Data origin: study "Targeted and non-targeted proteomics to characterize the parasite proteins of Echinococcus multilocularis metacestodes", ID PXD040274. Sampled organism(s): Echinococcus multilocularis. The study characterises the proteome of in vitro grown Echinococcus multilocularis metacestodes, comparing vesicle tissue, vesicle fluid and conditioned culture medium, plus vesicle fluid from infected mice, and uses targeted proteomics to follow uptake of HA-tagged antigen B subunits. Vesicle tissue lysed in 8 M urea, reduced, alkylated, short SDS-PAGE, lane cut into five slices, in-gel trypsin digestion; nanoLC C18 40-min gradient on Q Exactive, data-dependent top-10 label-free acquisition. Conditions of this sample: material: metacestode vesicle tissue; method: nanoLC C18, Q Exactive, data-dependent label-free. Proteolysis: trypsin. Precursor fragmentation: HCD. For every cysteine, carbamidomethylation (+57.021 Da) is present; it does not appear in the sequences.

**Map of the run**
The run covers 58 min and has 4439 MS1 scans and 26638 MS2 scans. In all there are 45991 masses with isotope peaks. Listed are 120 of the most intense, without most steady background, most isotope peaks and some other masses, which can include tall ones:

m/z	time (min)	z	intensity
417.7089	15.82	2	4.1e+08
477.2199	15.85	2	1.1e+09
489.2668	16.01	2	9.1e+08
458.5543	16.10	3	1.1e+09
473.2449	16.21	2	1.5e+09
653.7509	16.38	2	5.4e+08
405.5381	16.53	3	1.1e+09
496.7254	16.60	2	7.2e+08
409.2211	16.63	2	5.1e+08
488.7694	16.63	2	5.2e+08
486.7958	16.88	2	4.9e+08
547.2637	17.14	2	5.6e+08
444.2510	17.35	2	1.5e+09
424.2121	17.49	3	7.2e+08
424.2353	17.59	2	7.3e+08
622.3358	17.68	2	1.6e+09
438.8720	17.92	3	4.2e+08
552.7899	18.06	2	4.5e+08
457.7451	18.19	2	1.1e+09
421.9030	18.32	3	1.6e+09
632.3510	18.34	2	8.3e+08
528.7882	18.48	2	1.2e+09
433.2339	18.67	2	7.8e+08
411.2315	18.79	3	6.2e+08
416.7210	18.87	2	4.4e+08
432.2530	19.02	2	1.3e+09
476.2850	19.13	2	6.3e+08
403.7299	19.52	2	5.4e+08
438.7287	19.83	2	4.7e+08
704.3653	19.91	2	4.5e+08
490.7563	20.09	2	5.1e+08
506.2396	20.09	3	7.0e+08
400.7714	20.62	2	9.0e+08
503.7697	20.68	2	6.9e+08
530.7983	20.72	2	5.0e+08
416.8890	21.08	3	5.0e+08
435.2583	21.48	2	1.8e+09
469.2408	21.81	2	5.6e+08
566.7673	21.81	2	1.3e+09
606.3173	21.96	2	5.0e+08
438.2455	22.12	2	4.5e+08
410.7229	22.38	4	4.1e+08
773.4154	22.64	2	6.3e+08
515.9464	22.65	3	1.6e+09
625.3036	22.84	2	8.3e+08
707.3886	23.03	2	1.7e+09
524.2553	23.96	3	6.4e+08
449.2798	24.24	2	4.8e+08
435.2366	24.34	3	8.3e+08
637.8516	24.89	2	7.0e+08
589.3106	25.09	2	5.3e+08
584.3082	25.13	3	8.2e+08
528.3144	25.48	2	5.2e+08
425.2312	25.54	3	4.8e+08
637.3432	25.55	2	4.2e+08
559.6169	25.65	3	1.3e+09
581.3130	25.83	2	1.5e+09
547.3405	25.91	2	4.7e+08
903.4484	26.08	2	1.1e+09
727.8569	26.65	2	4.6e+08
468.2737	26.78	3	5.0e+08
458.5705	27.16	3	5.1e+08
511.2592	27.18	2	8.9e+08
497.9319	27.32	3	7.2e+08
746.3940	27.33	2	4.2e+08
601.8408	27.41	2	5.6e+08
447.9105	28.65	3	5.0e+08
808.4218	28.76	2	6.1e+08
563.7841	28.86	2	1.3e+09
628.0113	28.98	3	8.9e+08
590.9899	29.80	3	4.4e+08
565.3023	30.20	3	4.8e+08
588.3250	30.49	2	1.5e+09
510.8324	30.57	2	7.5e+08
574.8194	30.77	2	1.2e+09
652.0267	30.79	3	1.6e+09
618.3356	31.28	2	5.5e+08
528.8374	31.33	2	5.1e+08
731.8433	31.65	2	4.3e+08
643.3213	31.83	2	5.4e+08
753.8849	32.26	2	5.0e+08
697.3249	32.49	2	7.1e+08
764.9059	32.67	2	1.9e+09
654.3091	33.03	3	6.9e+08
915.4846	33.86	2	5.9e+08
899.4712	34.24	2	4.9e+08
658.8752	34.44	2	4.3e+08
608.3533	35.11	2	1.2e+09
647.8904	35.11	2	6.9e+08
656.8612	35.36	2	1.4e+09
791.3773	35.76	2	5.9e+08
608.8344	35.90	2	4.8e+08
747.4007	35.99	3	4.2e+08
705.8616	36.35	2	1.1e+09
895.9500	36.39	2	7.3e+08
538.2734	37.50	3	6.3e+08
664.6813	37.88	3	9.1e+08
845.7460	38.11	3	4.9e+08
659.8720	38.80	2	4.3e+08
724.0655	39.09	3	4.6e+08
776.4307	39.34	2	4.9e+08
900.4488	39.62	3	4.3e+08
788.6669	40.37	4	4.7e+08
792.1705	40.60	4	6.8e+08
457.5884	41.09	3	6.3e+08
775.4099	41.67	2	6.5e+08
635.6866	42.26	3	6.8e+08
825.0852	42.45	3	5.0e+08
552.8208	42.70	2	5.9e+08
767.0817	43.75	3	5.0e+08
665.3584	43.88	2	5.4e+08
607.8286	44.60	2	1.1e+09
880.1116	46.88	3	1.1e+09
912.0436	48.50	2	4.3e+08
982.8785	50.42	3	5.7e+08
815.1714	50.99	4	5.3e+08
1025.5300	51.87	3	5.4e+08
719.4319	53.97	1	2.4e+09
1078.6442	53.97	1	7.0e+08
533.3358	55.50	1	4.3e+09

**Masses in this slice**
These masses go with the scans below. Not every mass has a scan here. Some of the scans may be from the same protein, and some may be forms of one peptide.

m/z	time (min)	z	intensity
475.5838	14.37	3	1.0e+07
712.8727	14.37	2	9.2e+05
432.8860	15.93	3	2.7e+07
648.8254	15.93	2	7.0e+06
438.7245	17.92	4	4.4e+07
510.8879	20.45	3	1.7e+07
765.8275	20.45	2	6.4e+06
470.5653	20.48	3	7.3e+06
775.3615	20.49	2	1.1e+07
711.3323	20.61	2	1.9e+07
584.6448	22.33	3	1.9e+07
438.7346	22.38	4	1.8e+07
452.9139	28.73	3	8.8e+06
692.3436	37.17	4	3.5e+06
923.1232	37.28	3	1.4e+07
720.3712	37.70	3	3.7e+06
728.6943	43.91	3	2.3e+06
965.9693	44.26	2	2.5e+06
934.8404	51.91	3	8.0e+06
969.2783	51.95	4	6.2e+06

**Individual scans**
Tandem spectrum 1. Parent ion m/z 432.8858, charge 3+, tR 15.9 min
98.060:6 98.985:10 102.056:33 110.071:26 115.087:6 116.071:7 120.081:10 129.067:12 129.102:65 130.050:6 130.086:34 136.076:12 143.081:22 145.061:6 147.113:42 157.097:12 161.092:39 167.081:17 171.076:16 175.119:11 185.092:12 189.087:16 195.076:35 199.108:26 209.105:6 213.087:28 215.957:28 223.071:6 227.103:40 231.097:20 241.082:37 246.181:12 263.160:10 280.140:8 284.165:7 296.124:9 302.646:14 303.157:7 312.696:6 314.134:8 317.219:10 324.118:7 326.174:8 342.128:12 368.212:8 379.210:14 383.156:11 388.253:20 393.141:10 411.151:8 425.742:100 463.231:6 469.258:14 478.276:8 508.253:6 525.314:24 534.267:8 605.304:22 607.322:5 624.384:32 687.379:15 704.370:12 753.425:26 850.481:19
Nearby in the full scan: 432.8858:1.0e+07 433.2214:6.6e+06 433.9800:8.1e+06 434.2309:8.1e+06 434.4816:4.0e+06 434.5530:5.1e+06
Fragment matches:
* 147.113 = y1
* 246.181 = y2
* 317.219 = y3
* 388.253 = y4
* 525.314 = y5
* 263.160 = y5²⁺
* 624.384 = y6
* 312.696 = y6²⁺
* 753.425 = y7
* 850.481 = y8
* 425.742 = y8²⁺
* 469.258 = y9²⁺
* 129.102 = y1-H2O
* 130.086 = y1-NH3
* 368.212 = y7-H2O²⁺
* 241.082 = b2-H2O
* 342.128 = b3-H2O
* 102.056 = a1
* 231.097 = a2
* 115.087 = internal AA-CO
* 143.081 = internal AA
* 157.097 = internal SP-CO
* 161.092 = internal TS-CO
* 167.081 = internal SP-H2O
* 171.076 = internal TS-H2O
* 185.092 = internal SP
* 189.087 = internal TS
* 199.108 = internal PE-CO
* 209.105 = internal HA
* 227.103 = internal PE
* 280.140 = internal HAA
* 296.124 = internal SPE-H2O
* 314.134 = internal SPE
* 379.210 = internal VHAA
* 463.231 = internal PEVH
* 534.267 = internal PEVHA
* 605.304 = internal PEVHAA
* 110.071 = immonium H
Best hit: EETSPEVHAAVK (99%)

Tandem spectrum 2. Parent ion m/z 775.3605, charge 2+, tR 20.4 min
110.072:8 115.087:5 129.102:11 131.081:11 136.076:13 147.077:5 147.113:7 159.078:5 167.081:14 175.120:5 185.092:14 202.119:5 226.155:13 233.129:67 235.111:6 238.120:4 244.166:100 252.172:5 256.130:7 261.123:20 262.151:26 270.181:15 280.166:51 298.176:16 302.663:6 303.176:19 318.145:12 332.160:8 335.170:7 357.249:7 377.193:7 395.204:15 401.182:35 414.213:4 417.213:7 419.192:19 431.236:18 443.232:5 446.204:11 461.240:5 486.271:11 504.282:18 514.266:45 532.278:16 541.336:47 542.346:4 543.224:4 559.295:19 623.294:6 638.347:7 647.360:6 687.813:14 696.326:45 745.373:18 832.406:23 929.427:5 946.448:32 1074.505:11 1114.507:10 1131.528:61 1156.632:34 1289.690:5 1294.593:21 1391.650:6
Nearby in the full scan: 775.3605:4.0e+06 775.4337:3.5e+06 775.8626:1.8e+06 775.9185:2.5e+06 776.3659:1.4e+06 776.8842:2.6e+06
Fragment matches:
* 147.077 = y1
* 303.176 = y2
* 431.236 = y3
* 559.295 = y4
* 745.373 = y5
* 832.406 = y6
* 946.448 = y7
* 1074.505 = y8
* 1131.528 = y9
* 1294.593 = y10
* 1391.650 = y11
* 696.326 = y11²⁺
* 159.078 = b2
* 256.130 = b3
* 419.192 = b4
* 414.213 = y3-NH3
* 929.427 = y7-NH3
* 1114.507 = y9-NH3
* 687.813 = y11-NH3²⁺
* 238.120 = b3-H2O
* 401.182 = b4-H2O
* 131.081 = a2
* 318.145 = internal PYG
* 332.160 = internal APY
* 446.204 = internal PYGQ
* 136.076 = immonium Y
Best hit: SAPYGQNSWQQRQ (99%)

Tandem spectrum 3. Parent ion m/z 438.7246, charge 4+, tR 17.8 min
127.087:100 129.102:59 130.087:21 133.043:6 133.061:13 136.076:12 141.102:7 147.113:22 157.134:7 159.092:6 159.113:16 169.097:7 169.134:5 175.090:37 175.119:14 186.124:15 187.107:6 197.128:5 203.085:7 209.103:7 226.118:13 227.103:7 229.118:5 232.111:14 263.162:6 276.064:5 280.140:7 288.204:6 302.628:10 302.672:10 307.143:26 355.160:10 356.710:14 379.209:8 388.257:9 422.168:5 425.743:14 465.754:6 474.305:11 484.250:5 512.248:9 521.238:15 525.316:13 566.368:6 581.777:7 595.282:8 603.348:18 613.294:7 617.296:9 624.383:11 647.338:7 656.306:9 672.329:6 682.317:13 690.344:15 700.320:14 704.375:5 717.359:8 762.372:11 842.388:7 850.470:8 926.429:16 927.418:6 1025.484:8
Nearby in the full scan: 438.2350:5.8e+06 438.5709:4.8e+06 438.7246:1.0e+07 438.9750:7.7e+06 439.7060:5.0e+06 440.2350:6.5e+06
Compared with scan 1, this peptide measures about 455.23 Da heavier. Recurring here: scan 1's y1, y4, y5, y5²⁺, y6 and y8²⁺.
Fragment matches:
* 147.113 = y1
* 159.113 = y3²⁺
* 388.257 = y4
* 525.316 = y5
* 263.162 = y5²⁺
* 624.383 = y6
* 425.743 = y8²⁺
* 203.085 = b2
* 129.102 = y1-H2O
* 130.087 = y1-NH3
* 175.090 = a2
* 280.140 = internal HAA
* 379.209 = internal VHAA
* 512.248 = internal PREE
* 613.294 = internal PREET
Best hit: AMPREETSPEVHAAVK (90%)

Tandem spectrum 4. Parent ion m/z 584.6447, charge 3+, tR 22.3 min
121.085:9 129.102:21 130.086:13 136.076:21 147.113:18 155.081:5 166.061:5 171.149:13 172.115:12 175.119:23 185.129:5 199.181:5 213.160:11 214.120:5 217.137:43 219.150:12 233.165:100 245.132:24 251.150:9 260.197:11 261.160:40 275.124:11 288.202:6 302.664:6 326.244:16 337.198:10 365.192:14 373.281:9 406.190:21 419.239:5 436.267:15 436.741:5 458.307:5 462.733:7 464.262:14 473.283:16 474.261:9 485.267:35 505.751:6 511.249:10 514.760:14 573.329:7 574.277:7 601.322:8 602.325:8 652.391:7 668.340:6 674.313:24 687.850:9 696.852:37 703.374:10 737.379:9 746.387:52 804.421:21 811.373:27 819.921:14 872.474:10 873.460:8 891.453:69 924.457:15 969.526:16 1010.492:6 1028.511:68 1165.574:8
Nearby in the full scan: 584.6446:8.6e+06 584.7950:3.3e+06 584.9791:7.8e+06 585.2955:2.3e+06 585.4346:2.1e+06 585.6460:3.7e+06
Fragment matches:
* 175.119 = y1
* 288.202 = y2
* 473.283 = y4
* 602.325 = y5
* 703.374 = y6
* 804.421 = y7
* 891.453 = y8
* 1028.511 = y9
* 514.760 = y9²⁺
* 1165.574 = y10
* 668.340 = y12²⁺
* 696.852 = y13²⁺
* 746.387 = y14²⁺
* 819.921 = y15²⁺
* 261.160 = b2
* 1010.492 = y9-H2O
* 505.751 = y9-H2O²⁺
* 687.850 = y13-H2O²⁺
* 737.379 = y14-H2O²⁺
* 233.165 = a2
* 214.120 = internal VGG
* 251.150 = internal LH
* 275.124 = internal HH
* 365.192 = internal GGLH
Best hit: LFVGGLHHSTTEGQLR (99%)
Likely co-fragmented peptide: MLIHYNSYK (2+, m/z 584.79): y1 147.113, b2 245.132, y4 511.249, y5 674.313, y6 811.373, y7 924.457

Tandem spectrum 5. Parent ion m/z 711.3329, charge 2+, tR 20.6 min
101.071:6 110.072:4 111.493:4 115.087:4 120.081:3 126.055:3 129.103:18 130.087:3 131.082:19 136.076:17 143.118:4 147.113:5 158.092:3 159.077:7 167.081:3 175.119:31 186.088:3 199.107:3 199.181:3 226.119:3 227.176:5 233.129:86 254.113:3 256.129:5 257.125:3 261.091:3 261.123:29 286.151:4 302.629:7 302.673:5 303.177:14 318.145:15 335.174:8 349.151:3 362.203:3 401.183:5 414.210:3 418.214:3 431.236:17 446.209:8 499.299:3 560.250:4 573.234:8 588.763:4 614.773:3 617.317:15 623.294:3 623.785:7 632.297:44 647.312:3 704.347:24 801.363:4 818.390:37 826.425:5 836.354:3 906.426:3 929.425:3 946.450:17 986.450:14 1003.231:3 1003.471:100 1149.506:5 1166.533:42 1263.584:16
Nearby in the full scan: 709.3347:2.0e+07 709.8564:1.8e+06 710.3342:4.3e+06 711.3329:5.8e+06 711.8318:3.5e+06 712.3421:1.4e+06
Relative to scan 2, the neutral mass is about 128.06 Da lighter. Shared peaks include scan 2's b2 and b3. Moved by the same mass: scan 2's y2 to 175.119 (y1 here), y3 to 303.177 (y2 here), y4 to 431.236 (y3 here), y5 to 617.317 (y4 here), y6 to 704.347 (y5 here).
Fragment matches:
* 175.119 = y1
* 303.177 = y2
* 431.236 = y3
* 617.317 = y4
* 704.347 = y5
* 818.390 = y6
* 946.450 = y7
* 1003.471 = y8
* 1166.533 = y9
* 1263.584 = y10
* 632.297 = y10²⁺
* 159.077 = b2
* 256.129 = b3
* 158.092 = y1-NH3
* 286.151 = y2-NH3
* 414.210 = y3-NH3
* 801.363 = y6-NH3
* 929.425 = y7-NH3
* 986.450 = y8-NH3
* 1149.506 = y9-NH3
* 623.294 = y10-H2O²⁺
* 623.785 = y10-NH3²⁺
* 401.183 = b4-H2O
* 131.082 = a2
* 186.088 = internal GQ
* 233.129 = internal PY-CO
* 257.125 = internal QQ
* 261.123 = internal PY
* 318.145 = internal PYG
* 349.151 = internal YGQ
* 560.250 = internal PYGQN
* 101.071 = immonium Q
* 136.076 = immonium Y
Best hit: SAPYGQNSWQQR (99%)

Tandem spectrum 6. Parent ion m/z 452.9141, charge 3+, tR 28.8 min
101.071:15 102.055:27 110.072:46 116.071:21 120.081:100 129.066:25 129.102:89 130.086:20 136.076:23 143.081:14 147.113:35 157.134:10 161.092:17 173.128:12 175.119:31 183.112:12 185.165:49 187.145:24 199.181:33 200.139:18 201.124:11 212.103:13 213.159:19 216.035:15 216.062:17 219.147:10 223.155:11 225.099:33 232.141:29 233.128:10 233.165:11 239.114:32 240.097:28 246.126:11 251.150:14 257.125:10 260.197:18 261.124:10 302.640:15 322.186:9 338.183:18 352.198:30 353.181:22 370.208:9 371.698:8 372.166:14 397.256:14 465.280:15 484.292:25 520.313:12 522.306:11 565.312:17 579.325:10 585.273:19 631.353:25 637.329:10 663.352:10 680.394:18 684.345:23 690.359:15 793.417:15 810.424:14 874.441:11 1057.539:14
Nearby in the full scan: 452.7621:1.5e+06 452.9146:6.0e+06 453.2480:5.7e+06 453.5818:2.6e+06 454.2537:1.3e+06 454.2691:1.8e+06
Fragment matches:
* 147.113 = y1
* 260.197 = y2
* 397.256 = y3
* 484.292 = y4
* 631.353 = y5
* 874.441 = y7
* 257.125 = b2
* 370.208 = b3
* 129.102 = y1-H2O
* 130.086 = y1-NH3
* 371.698 = y6-H2O²⁺
* 239.114 = b2-H2O
* 240.097 = b2-NH3
* 352.198 = b3-H2O
* 353.181 = b3-NH3
* 465.280 = b4-H2O
* 579.325 = b5-H2O
* 101.071 = a1
* 338.183 = internal SHI
* 372.166 = internal FSH
* 102.055 = immonium E
* 110.072 = immonium H
* 120.081 = immonium F
Best hit: QQLINEFSHIK (99%)

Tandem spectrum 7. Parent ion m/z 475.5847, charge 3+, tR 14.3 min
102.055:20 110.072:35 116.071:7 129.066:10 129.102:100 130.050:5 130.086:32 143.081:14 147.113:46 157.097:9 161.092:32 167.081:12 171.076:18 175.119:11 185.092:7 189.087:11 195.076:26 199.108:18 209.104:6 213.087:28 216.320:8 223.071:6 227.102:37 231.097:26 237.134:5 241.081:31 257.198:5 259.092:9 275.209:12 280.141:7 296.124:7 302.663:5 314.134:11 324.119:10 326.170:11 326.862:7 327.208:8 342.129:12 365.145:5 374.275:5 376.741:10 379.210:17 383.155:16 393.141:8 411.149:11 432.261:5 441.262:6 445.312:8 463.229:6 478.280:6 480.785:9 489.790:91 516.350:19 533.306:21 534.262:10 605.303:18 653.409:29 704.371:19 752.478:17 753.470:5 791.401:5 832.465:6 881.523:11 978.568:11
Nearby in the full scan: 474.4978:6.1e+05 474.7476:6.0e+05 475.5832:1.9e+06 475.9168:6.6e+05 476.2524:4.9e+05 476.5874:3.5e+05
Against scan 1, the neutral mass is about 128.10 Da heavier. Shared peaks include scan 1's y1. Moved by the same mass, divided by the ion's charge: scan 1's y2 to 374.275 (y3 here), y3 to 445.312 (y4 here), y4 to 516.350 (y5 here), y5 to 653.409 (y6 here), y5²⁺ to 327.208 (y6²⁺ here).
Fragment matches:
* 147.113 = y1
* 275.209 = y2
* 374.275 = y3
* 445.312 = y4
* 516.350 = y5
* 653.409 = y6
* 327.208 = y6²⁺
* 752.478 = y7
* 376.741 = y7²⁺
* 881.523 = y8
* 441.262 = y8²⁺
* 978.568 = y9
* 489.790 = y9²⁺
* 533.306 = y10²⁺
* 259.092 = b2
* 129.102 = y1-H2O
* 130.086 = y1-NH3
* 257.198 = y2-H2O
* 432.261 = y8-H2O²⁺
* 480.785 = y9-H2O²⁺
* 241.081 = b2-H2O
* 342.129 = b3-H2O
* 102.055 = a1
* 231.097 = a2
* 143.081 = internal AA
* 157.097 = internal SP-CO
* 161.092 = internal TS-CO
* 167.081 = internal SP-H2O
* 171.076 = internal TS-H2O
* 185.092 = internal SP
* 189.087 = internal TS
* 199.108 = internal PE-CO
* 209.104 = internal HA
* 227.102 = internal PE
* 237.134 = internal VH
* 280.141 = internal HAA
* 296.124 = internal SPE-H2O
* 314.134 = internal SPE
* 326.170 = internal PEV
* 379.210 = internal VHAA
* 463.229 = internal PEVH
* 605.303 = internal PEVHAA
* 110.072 = immonium H
Best hit: EETSPEVHAAVKK (99%)

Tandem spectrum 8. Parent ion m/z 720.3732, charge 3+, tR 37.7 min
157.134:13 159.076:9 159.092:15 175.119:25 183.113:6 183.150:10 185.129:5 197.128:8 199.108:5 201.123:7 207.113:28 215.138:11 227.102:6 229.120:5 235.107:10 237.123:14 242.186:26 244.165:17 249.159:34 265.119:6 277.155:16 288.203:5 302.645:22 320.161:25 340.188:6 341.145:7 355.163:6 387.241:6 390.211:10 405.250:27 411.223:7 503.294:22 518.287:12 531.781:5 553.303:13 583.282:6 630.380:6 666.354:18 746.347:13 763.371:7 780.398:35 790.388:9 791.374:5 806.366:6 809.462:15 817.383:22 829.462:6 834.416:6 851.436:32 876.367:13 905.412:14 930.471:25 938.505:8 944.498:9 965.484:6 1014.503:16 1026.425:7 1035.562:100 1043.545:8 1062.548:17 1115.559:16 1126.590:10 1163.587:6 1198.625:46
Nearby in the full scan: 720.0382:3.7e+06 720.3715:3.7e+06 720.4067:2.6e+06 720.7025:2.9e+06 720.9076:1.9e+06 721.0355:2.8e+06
Fragment matches:
* 175.119 = y1
* 390.211 = y3
* 503.294 = y4
* 666.354 = y5
* 780.398 = y6
* 851.436 = y7
* 1014.503 = y8
* 1115.559 = y9
* 235.107 = b2
* 746.347 = b7
* 817.383 = b8
* 930.471 = b9
* 1043.545 = b10
* 763.371 = y6-NH3
* 834.416 = y7-NH3
* 1126.590 = b11-H2O
* 207.113 = a2
Best hit: AYSSSHLALITYANYLNTR picked at isotope +1 (99%)

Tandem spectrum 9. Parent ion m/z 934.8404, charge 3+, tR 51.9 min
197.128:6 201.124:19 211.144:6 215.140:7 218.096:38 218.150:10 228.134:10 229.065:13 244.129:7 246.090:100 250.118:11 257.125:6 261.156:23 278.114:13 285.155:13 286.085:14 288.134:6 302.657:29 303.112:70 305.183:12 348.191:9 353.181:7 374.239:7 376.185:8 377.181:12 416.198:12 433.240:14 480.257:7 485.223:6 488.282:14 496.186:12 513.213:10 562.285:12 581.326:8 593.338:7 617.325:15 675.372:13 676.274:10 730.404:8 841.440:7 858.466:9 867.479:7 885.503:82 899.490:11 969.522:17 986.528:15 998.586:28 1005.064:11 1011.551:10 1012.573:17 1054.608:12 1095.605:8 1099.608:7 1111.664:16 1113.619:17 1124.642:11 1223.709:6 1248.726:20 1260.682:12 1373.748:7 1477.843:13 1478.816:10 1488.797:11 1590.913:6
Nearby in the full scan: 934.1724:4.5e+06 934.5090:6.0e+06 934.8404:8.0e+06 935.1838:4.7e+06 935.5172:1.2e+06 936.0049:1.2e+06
Fragment matches:
* 218.150 = y2
* 305.183 = y3
* 433.240 = y4
* 562.285 = y5
* 675.372 = y6
* 885.503 = y8
* 998.586 = y9
* 1111.664 = y10
* 1248.726 = y11
* 1477.843 = y13
* 1590.913 = y14
* 1005.064 = y18²⁺
* 1054.608 = y19²⁺
* 246.090 = b2
* 303.112 = b3
* 416.198 = b4
* 201.124 = y2-NH3
* 867.479 = y8-H2O
* 730.404 = y13-H2O²⁺
* 229.065 = b2-NH3
* 286.085 = b3-NH3
* 513.213 = b5-NH3
* 676.274 = b6-NH3
* 218.096 = a2
* 197.128 = internal LT-H2O
* 211.144 = internal LP
* 215.140 = internal LT
* 228.134 = internal LN
* 250.118 = internal NY-CO
* 278.114 = internal NY
* 285.155 = internal GLN
* 348.191 = internal SFL
* 377.181 = internal NYV
* 480.257 = internal LTQH
* 581.326 = internal PLLEQ
Best hit: NMGLNYVASFLLTQHLLPLLEQSAK picked at isotope +2 (95%)

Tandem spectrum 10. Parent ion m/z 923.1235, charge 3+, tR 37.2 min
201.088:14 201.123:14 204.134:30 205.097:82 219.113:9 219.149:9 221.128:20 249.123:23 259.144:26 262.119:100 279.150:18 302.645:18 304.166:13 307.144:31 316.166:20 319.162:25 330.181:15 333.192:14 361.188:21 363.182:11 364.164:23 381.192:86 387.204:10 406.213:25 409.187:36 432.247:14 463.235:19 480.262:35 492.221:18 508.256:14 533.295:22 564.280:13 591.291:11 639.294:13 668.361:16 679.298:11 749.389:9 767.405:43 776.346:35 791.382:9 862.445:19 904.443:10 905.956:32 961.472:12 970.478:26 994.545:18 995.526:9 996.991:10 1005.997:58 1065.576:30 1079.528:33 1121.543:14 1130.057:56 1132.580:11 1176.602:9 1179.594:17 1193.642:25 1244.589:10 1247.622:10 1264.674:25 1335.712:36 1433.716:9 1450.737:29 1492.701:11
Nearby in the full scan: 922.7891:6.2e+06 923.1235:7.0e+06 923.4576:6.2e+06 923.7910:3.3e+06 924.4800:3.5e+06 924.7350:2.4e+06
Fragment matches:
* 204.134 = y2
* 319.162 = y3
* 432.247 = y4
* 533.295 = y5
* 767.405 = y7
* 994.545 = y9
* 1065.576 = y10
* 1193.642 = y11
* 1264.674 = y12
* 1335.712 = y13
* 668.361 = y13²⁺
* 1450.737 = y14
* 862.445 = y17²⁺
* 905.956 = y18²⁺
* 970.478 = y19²⁺
* 1005.997 = y20²⁺
* 1079.528 = y21²⁺
* 1130.057 = y22²⁺
* 1179.594 = y23²⁺
* 205.097 = b2
* 262.119 = b3
* 409.187 = b4
* 508.256 = b5
* 749.389 = y7-H2O
* 1176.602 = y11-NH3
* 1433.716 = y14-NH3
* 961.472 = y19-H2O²⁺
* 996.991 = y20-H2O²⁺
* 1121.543 = y22-NH3²⁺
* 591.291 = b6-H2O
* 381.192 = a4
* 480.262 = a5
* 201.088 = internal AE
* 201.123 = internal VT
* 219.113 = internal FA
* 221.128 = internal TF-CO
* 249.123 = internal TF
* 304.166 = internal GFV
* 564.280 = internal PHTID
Best hit: GFGFVTFAESSSVDAAQAARPHTIDGK picked at isotope +1 (99%)

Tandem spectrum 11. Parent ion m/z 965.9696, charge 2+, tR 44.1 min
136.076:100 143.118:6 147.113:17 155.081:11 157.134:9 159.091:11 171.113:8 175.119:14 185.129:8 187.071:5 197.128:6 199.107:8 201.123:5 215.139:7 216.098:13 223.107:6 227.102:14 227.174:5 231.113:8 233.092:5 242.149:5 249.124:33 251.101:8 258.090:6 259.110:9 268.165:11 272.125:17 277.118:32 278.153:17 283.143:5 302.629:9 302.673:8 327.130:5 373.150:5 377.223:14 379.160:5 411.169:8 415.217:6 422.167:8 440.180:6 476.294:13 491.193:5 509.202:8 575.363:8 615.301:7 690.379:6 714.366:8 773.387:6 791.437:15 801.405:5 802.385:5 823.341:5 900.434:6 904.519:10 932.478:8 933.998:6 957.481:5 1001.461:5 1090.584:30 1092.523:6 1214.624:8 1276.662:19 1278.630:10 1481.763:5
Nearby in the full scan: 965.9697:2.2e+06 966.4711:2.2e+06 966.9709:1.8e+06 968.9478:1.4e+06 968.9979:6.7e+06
Fragment matches:
* 147.113 = y1
* 278.153 = y2
* 377.223 = y3
* 476.294 = y4
* 575.363 = y5
* 690.379 = y6
* 791.437 = y7
* 904.519 = y8
* 1090.584 = y10
* 1276.662 = y11
* 277.118 = b2
* 440.180 = b3
* 259.110 = b2-H2O
* 422.167 = b3-H2O
* 509.202 = b4-H2O
* 823.341 = b6-H2O
* 249.124 = a2
* 187.071 = internal GE
* 197.128 = internal IT-H2O
* 215.139 = internal IT
* 216.098 = internal SQ
* 223.107 = internal YS-CO
* 233.092 = internal YS-H2O
* 251.101 = internal YS
* 373.150 = internal WGE
* 379.160 = internal YSQ
* 415.217 = internal TDVV
* 136.076 = immonium Y
* 159.091 = immonium W
Best hit: EFYSQWGEITDVVVMK (99%)

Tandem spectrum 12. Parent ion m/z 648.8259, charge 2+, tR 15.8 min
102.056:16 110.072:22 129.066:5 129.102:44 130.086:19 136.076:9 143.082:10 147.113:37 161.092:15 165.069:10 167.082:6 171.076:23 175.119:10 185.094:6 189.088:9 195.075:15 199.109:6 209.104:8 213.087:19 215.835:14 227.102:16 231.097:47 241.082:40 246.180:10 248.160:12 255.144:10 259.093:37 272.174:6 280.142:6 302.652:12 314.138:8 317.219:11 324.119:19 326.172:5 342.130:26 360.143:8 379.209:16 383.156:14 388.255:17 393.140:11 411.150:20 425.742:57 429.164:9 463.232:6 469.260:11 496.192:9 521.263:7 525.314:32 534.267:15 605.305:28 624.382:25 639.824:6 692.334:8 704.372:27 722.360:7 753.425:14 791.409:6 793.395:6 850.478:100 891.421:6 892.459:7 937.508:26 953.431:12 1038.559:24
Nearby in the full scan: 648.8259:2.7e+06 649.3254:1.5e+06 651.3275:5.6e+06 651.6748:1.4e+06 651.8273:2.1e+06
Same neutral mass as scan 1, at another charge and at about the same time. Shared peaks include that scan's y3, y4, y5, y6, y7, y8, y8²⁺ and y9²⁺.
Fragment matches:
* 147.113 = y1
* 246.180 = y2
* 317.219 = y3
* 388.255 = y4
* 525.314 = y5
* 624.382 = y6
* 753.425 = y7
* 850.478 = y8
* 425.742 = y8²⁺
* 937.508 = y9
* 469.260 = y9²⁺
* 1038.559 = y10
* 259.093 = b2
* 360.143 = b3
* 129.102 = y1-H2O
* 130.086 = y1-NH3
* 241.082 = b2-H2O
* 342.130 = b3-H2O
* 429.164 = b4-H2O
* 102.056 = a1
* 231.097 = a2
* 639.824 = p-H2O²⁺
* 143.082 = internal AA
* 161.092 = internal TS-CO
* 167.082 = internal SP-H2O
* 171.076 = internal TS-H2O
* 185.094 = internal SP
* 189.088 = internal TS
* 199.109 = internal PE-CO
* 209.104 = internal HA
* 227.102 = internal PE
* 280.142 = internal HAA
* 326.172 = internal PEV
* 379.209 = internal VHAA
* 463.232 = internal PEVH
* 534.267 = internal PEVHA
* 605.305 = internal PEVHAA
* 110.072 = immonium H
Best hit: EETSPEVHAAVK (99%)

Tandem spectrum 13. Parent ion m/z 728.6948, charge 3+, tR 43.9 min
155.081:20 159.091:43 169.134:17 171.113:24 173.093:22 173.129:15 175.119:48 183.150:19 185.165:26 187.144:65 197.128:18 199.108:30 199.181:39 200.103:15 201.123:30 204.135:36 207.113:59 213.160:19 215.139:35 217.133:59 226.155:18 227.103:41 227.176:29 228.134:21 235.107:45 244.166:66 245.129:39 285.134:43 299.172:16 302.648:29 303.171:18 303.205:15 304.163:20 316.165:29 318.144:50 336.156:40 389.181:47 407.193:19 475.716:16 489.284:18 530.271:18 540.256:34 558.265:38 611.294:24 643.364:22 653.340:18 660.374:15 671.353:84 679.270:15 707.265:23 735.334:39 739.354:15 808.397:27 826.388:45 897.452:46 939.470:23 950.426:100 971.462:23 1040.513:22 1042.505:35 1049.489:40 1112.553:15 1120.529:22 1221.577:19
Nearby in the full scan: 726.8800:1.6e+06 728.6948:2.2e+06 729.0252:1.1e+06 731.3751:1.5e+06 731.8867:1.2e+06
Fragment matches:
* 204.135 = y2
* 303.205 = y3
* 489.284 = y4
* 808.397 = y7
* 971.462 = y8
* 1042.505 = y9
* 285.134 = b2
* 558.265 = b5
* 671.353 = b6
* 897.452 = b8
* 540.256 = b5-H2O
* 653.340 = b6-H2O
* 530.271 = a5
* 316.165 = internal PFA
* 159.091 = immonium W
Best hit: HFSSVLPEPFAYSMTWVGK picked at isotope +1 (99%)

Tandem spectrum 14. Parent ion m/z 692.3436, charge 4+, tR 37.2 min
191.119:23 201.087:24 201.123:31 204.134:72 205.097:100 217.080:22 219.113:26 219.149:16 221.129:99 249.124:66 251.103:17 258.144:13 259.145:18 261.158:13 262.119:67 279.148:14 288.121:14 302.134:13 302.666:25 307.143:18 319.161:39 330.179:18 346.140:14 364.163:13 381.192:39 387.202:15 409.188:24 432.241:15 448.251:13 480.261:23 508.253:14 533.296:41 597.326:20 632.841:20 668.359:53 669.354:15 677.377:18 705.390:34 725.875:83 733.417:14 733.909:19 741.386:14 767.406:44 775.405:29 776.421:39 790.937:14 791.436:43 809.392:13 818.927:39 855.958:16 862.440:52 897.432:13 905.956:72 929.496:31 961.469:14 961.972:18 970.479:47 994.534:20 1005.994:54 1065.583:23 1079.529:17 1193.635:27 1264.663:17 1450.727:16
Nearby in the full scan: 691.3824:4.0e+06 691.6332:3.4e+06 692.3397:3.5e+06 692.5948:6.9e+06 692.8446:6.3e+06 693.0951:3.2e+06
Fragment matches:
* 204.134 = y2
* 319.161 = y3
* 432.241 = y4
* 533.296 = y5
* 767.406 = y7
* 994.534 = y9
* 1065.583 = y10
* 1193.635 = y11
* 597.326 = y11²⁺
* 1264.663 = y12
* 632.841 = y12²⁺
* 668.359 = y13²⁺
* 1450.727 = y14
* 725.875 = y14²⁺
* 775.405 = y15²⁺
* 818.927 = y16²⁺
* 862.440 = y17²⁺
* 905.956 = y18²⁺
* 970.479 = y19²⁺
* 1005.994 = y20²⁺
* 1079.529 = y21²⁺
* 205.097 = b2
* 262.119 = b3
* 409.188 = b4
* 508.253 = b5
* 302.134 = y3-NH3
* 258.144 = y5-H2O²⁺
* 897.432 = y18-NH3²⁺
* 961.469 = y19-H2O²⁺
* 961.972 = y19-NH3²⁺
* 809.392 = b8-H2O
* 381.192 = a4
* 480.261 = a5
* 191.119 = internal FA-CO
* 201.087 = internal AE
* 201.123 = internal VT
* 217.080 = internal ES
* 219.113 = internal FA
* 221.129 = internal TF-CO
* 249.124 = internal TF
* 288.121 = internal AES
Best hit: GFGFVTFAESSSVDAAQAARPHTIDGK (99%)

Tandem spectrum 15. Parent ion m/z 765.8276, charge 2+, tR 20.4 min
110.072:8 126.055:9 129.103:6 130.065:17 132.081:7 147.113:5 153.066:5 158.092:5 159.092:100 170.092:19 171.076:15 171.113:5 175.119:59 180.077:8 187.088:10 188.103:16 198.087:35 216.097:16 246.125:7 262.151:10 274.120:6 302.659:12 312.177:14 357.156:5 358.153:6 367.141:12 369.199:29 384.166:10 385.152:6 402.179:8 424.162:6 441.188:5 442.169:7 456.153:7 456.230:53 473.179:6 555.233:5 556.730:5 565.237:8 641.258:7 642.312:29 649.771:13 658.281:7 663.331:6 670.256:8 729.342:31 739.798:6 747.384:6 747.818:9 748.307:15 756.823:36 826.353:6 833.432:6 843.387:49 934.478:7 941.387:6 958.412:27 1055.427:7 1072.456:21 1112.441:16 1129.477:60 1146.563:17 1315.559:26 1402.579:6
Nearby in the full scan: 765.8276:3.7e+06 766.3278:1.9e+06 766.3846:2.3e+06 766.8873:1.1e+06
Fragment matches:
* 175.119 = y1
* 312.177 = y2
* 369.199 = y3
* 456.230 = y4
* 642.312 = y5
* 729.342 = y6
* 843.387 = y7
* 958.412 = y8
* 1072.456 = y9
* 1129.477 = y10
* 565.237 = y10²⁺
* 1315.559 = y11
* 658.281 = y11²⁺
* 1402.579 = y12
* 216.097 = b2
* 402.179 = b3
* 158.092 = y1-NH3
* 826.353 = y7-NH3
* 941.387 = y8-NH3
* 1055.427 = y9-NH3
* 1112.441 = y10-NH3
* 556.730 = y10-NH3²⁺
* 649.771 = y11-NH3²⁺
* 198.087 = b2-H2O
* 384.166 = b3-H2O
* 385.152 = b3-NH3
* 441.188 = b4-H2O
* 442.169 = b4-NH3
* 555.233 = b5-H2O
* 670.256 = b6-H2O
* 188.103 = a2
* 756.823 = p-H2O²⁺
* 246.125 = internal SW-CO
* 274.120 = internal SW
* 358.153 = internal WGN
* 473.179 = internal WGND
* 110.072 = immonium H
* 159.092 = immonium W
Best hit: QSWGNDNSWSGHR (99%)
Likely co-fragmented peptide: LGTNPDTGLTSEQAK (2+, m/z 766.38): y1 147.113, b2 171.113, y6 663.331, y8 833.432, y9 934.478, y11 1146.563

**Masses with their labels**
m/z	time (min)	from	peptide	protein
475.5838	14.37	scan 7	EETSPEVHAAVKK	Heterolocus tagous nuclear ribonucleoprotein A1 (A0A068YB60)
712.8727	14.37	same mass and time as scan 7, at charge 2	EETSPEVHAAVKK	Heterolocus tagous nuclear ribonucleoprotein A1 (A0A068YB60)
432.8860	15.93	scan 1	EETSPEVHAAVK	Heterolocus tagous nuclear ribonucleoprotein A1 (A0A068YB60)
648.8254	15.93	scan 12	EETSPEVHAAVK	Heterolocus tagous nuclear ribonucleoprotein A1 (A0A068YB60)
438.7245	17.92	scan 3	AMPREETSPEVHAAVK	Heterolocus tagous nuclear ribonucleoprotein A1 (A0A068YB60)
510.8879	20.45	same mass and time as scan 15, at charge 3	QSWGNDNSWSGHR	Heterolocus tagous nuclear ribonucleoprotein A1 (A0A068YB60)
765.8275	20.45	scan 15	QSWGNDNSWSGHR	Heterolocus tagous nuclear ribonucleoprotein A1 (A0A068YB60)
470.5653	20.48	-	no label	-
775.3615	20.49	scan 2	SAPYGQNSWQQRQ	Heterolocus tagous nuclear ribonucleoprotein A1 (A0A068YB60)
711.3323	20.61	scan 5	SAPYGQNSWQQR	Heterolocus tagous nuclear ribonucleoprotein A1 (A0A068YB60)
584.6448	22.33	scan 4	LFVGGLHHSTTEGQLR	Heterolocus tagous nuclear ribonucleoprotein A1 (A0A068YB60)
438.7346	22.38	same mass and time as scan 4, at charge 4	LFVGGLHHSTTEGQLR	Heterolocus tagous nuclear ribonucleoprotein A1 (A0A068YB60)
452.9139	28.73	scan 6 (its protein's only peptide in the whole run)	QQLINEFSHIK	Retinol dehydrogenase 11 (A0A087VXU9) (rests on one peptide)
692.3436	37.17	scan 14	GFGFVTFAESSSVDAAQAARPHTIDGK	Heterolocus tagous nuclear ribonucleoprotein A1 (A0A068YB60)
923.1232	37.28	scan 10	GFGFVTFAESSSVDAAQAARPHTIDGK picked at isotope +1	Heterolocus tagous nuclear ribonucleoprotein A1 (A0A068YB60)
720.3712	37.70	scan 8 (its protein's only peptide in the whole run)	AYSSSHLALITYANYLNTR picked at isotope +1	Retinol dehydrogenase 11 (A0A087VXU9) (rests on one peptide)
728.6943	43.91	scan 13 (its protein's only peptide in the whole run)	HFSSVLPEPFAYSMTWVGK picked at isotope +1	Retinol dehydrogenase 11 (A0A087VXU9) (rests on one peptide)
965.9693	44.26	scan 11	EFYSQWGEITDVVVMK	Heterolocus tagous nuclear ribonucleoprotein A1 (A0A068YB60)
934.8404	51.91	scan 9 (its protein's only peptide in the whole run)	NMGLNYVASFLLTQHLLPLLEQSAK picked at isotope +2	Retinol dehydrogenase 11 (A0A087VXU9) (rests on one peptide)
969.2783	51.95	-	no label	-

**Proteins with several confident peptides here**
- Scans 1, 2, 3, 4, 5, 7, 10, 11, 12, 14 and 15: 9 peptides of Heterolocus tagous nuclear ribonucleoprotein A1 (EmuJ_000806900, A0A068YB60). These scans cover residues 15-46, 55-81, 88-104, 188-200 and 270-282 of its 282 residues.
- Scans 6, 8, 9 and 13: 4 peptides of Retinol dehydrogenase 11 (EmuJ_000079200, A0A087VXU9). These scans cover residues 79-89, 170-194, 233-251 and 270-288 of its 356 residues.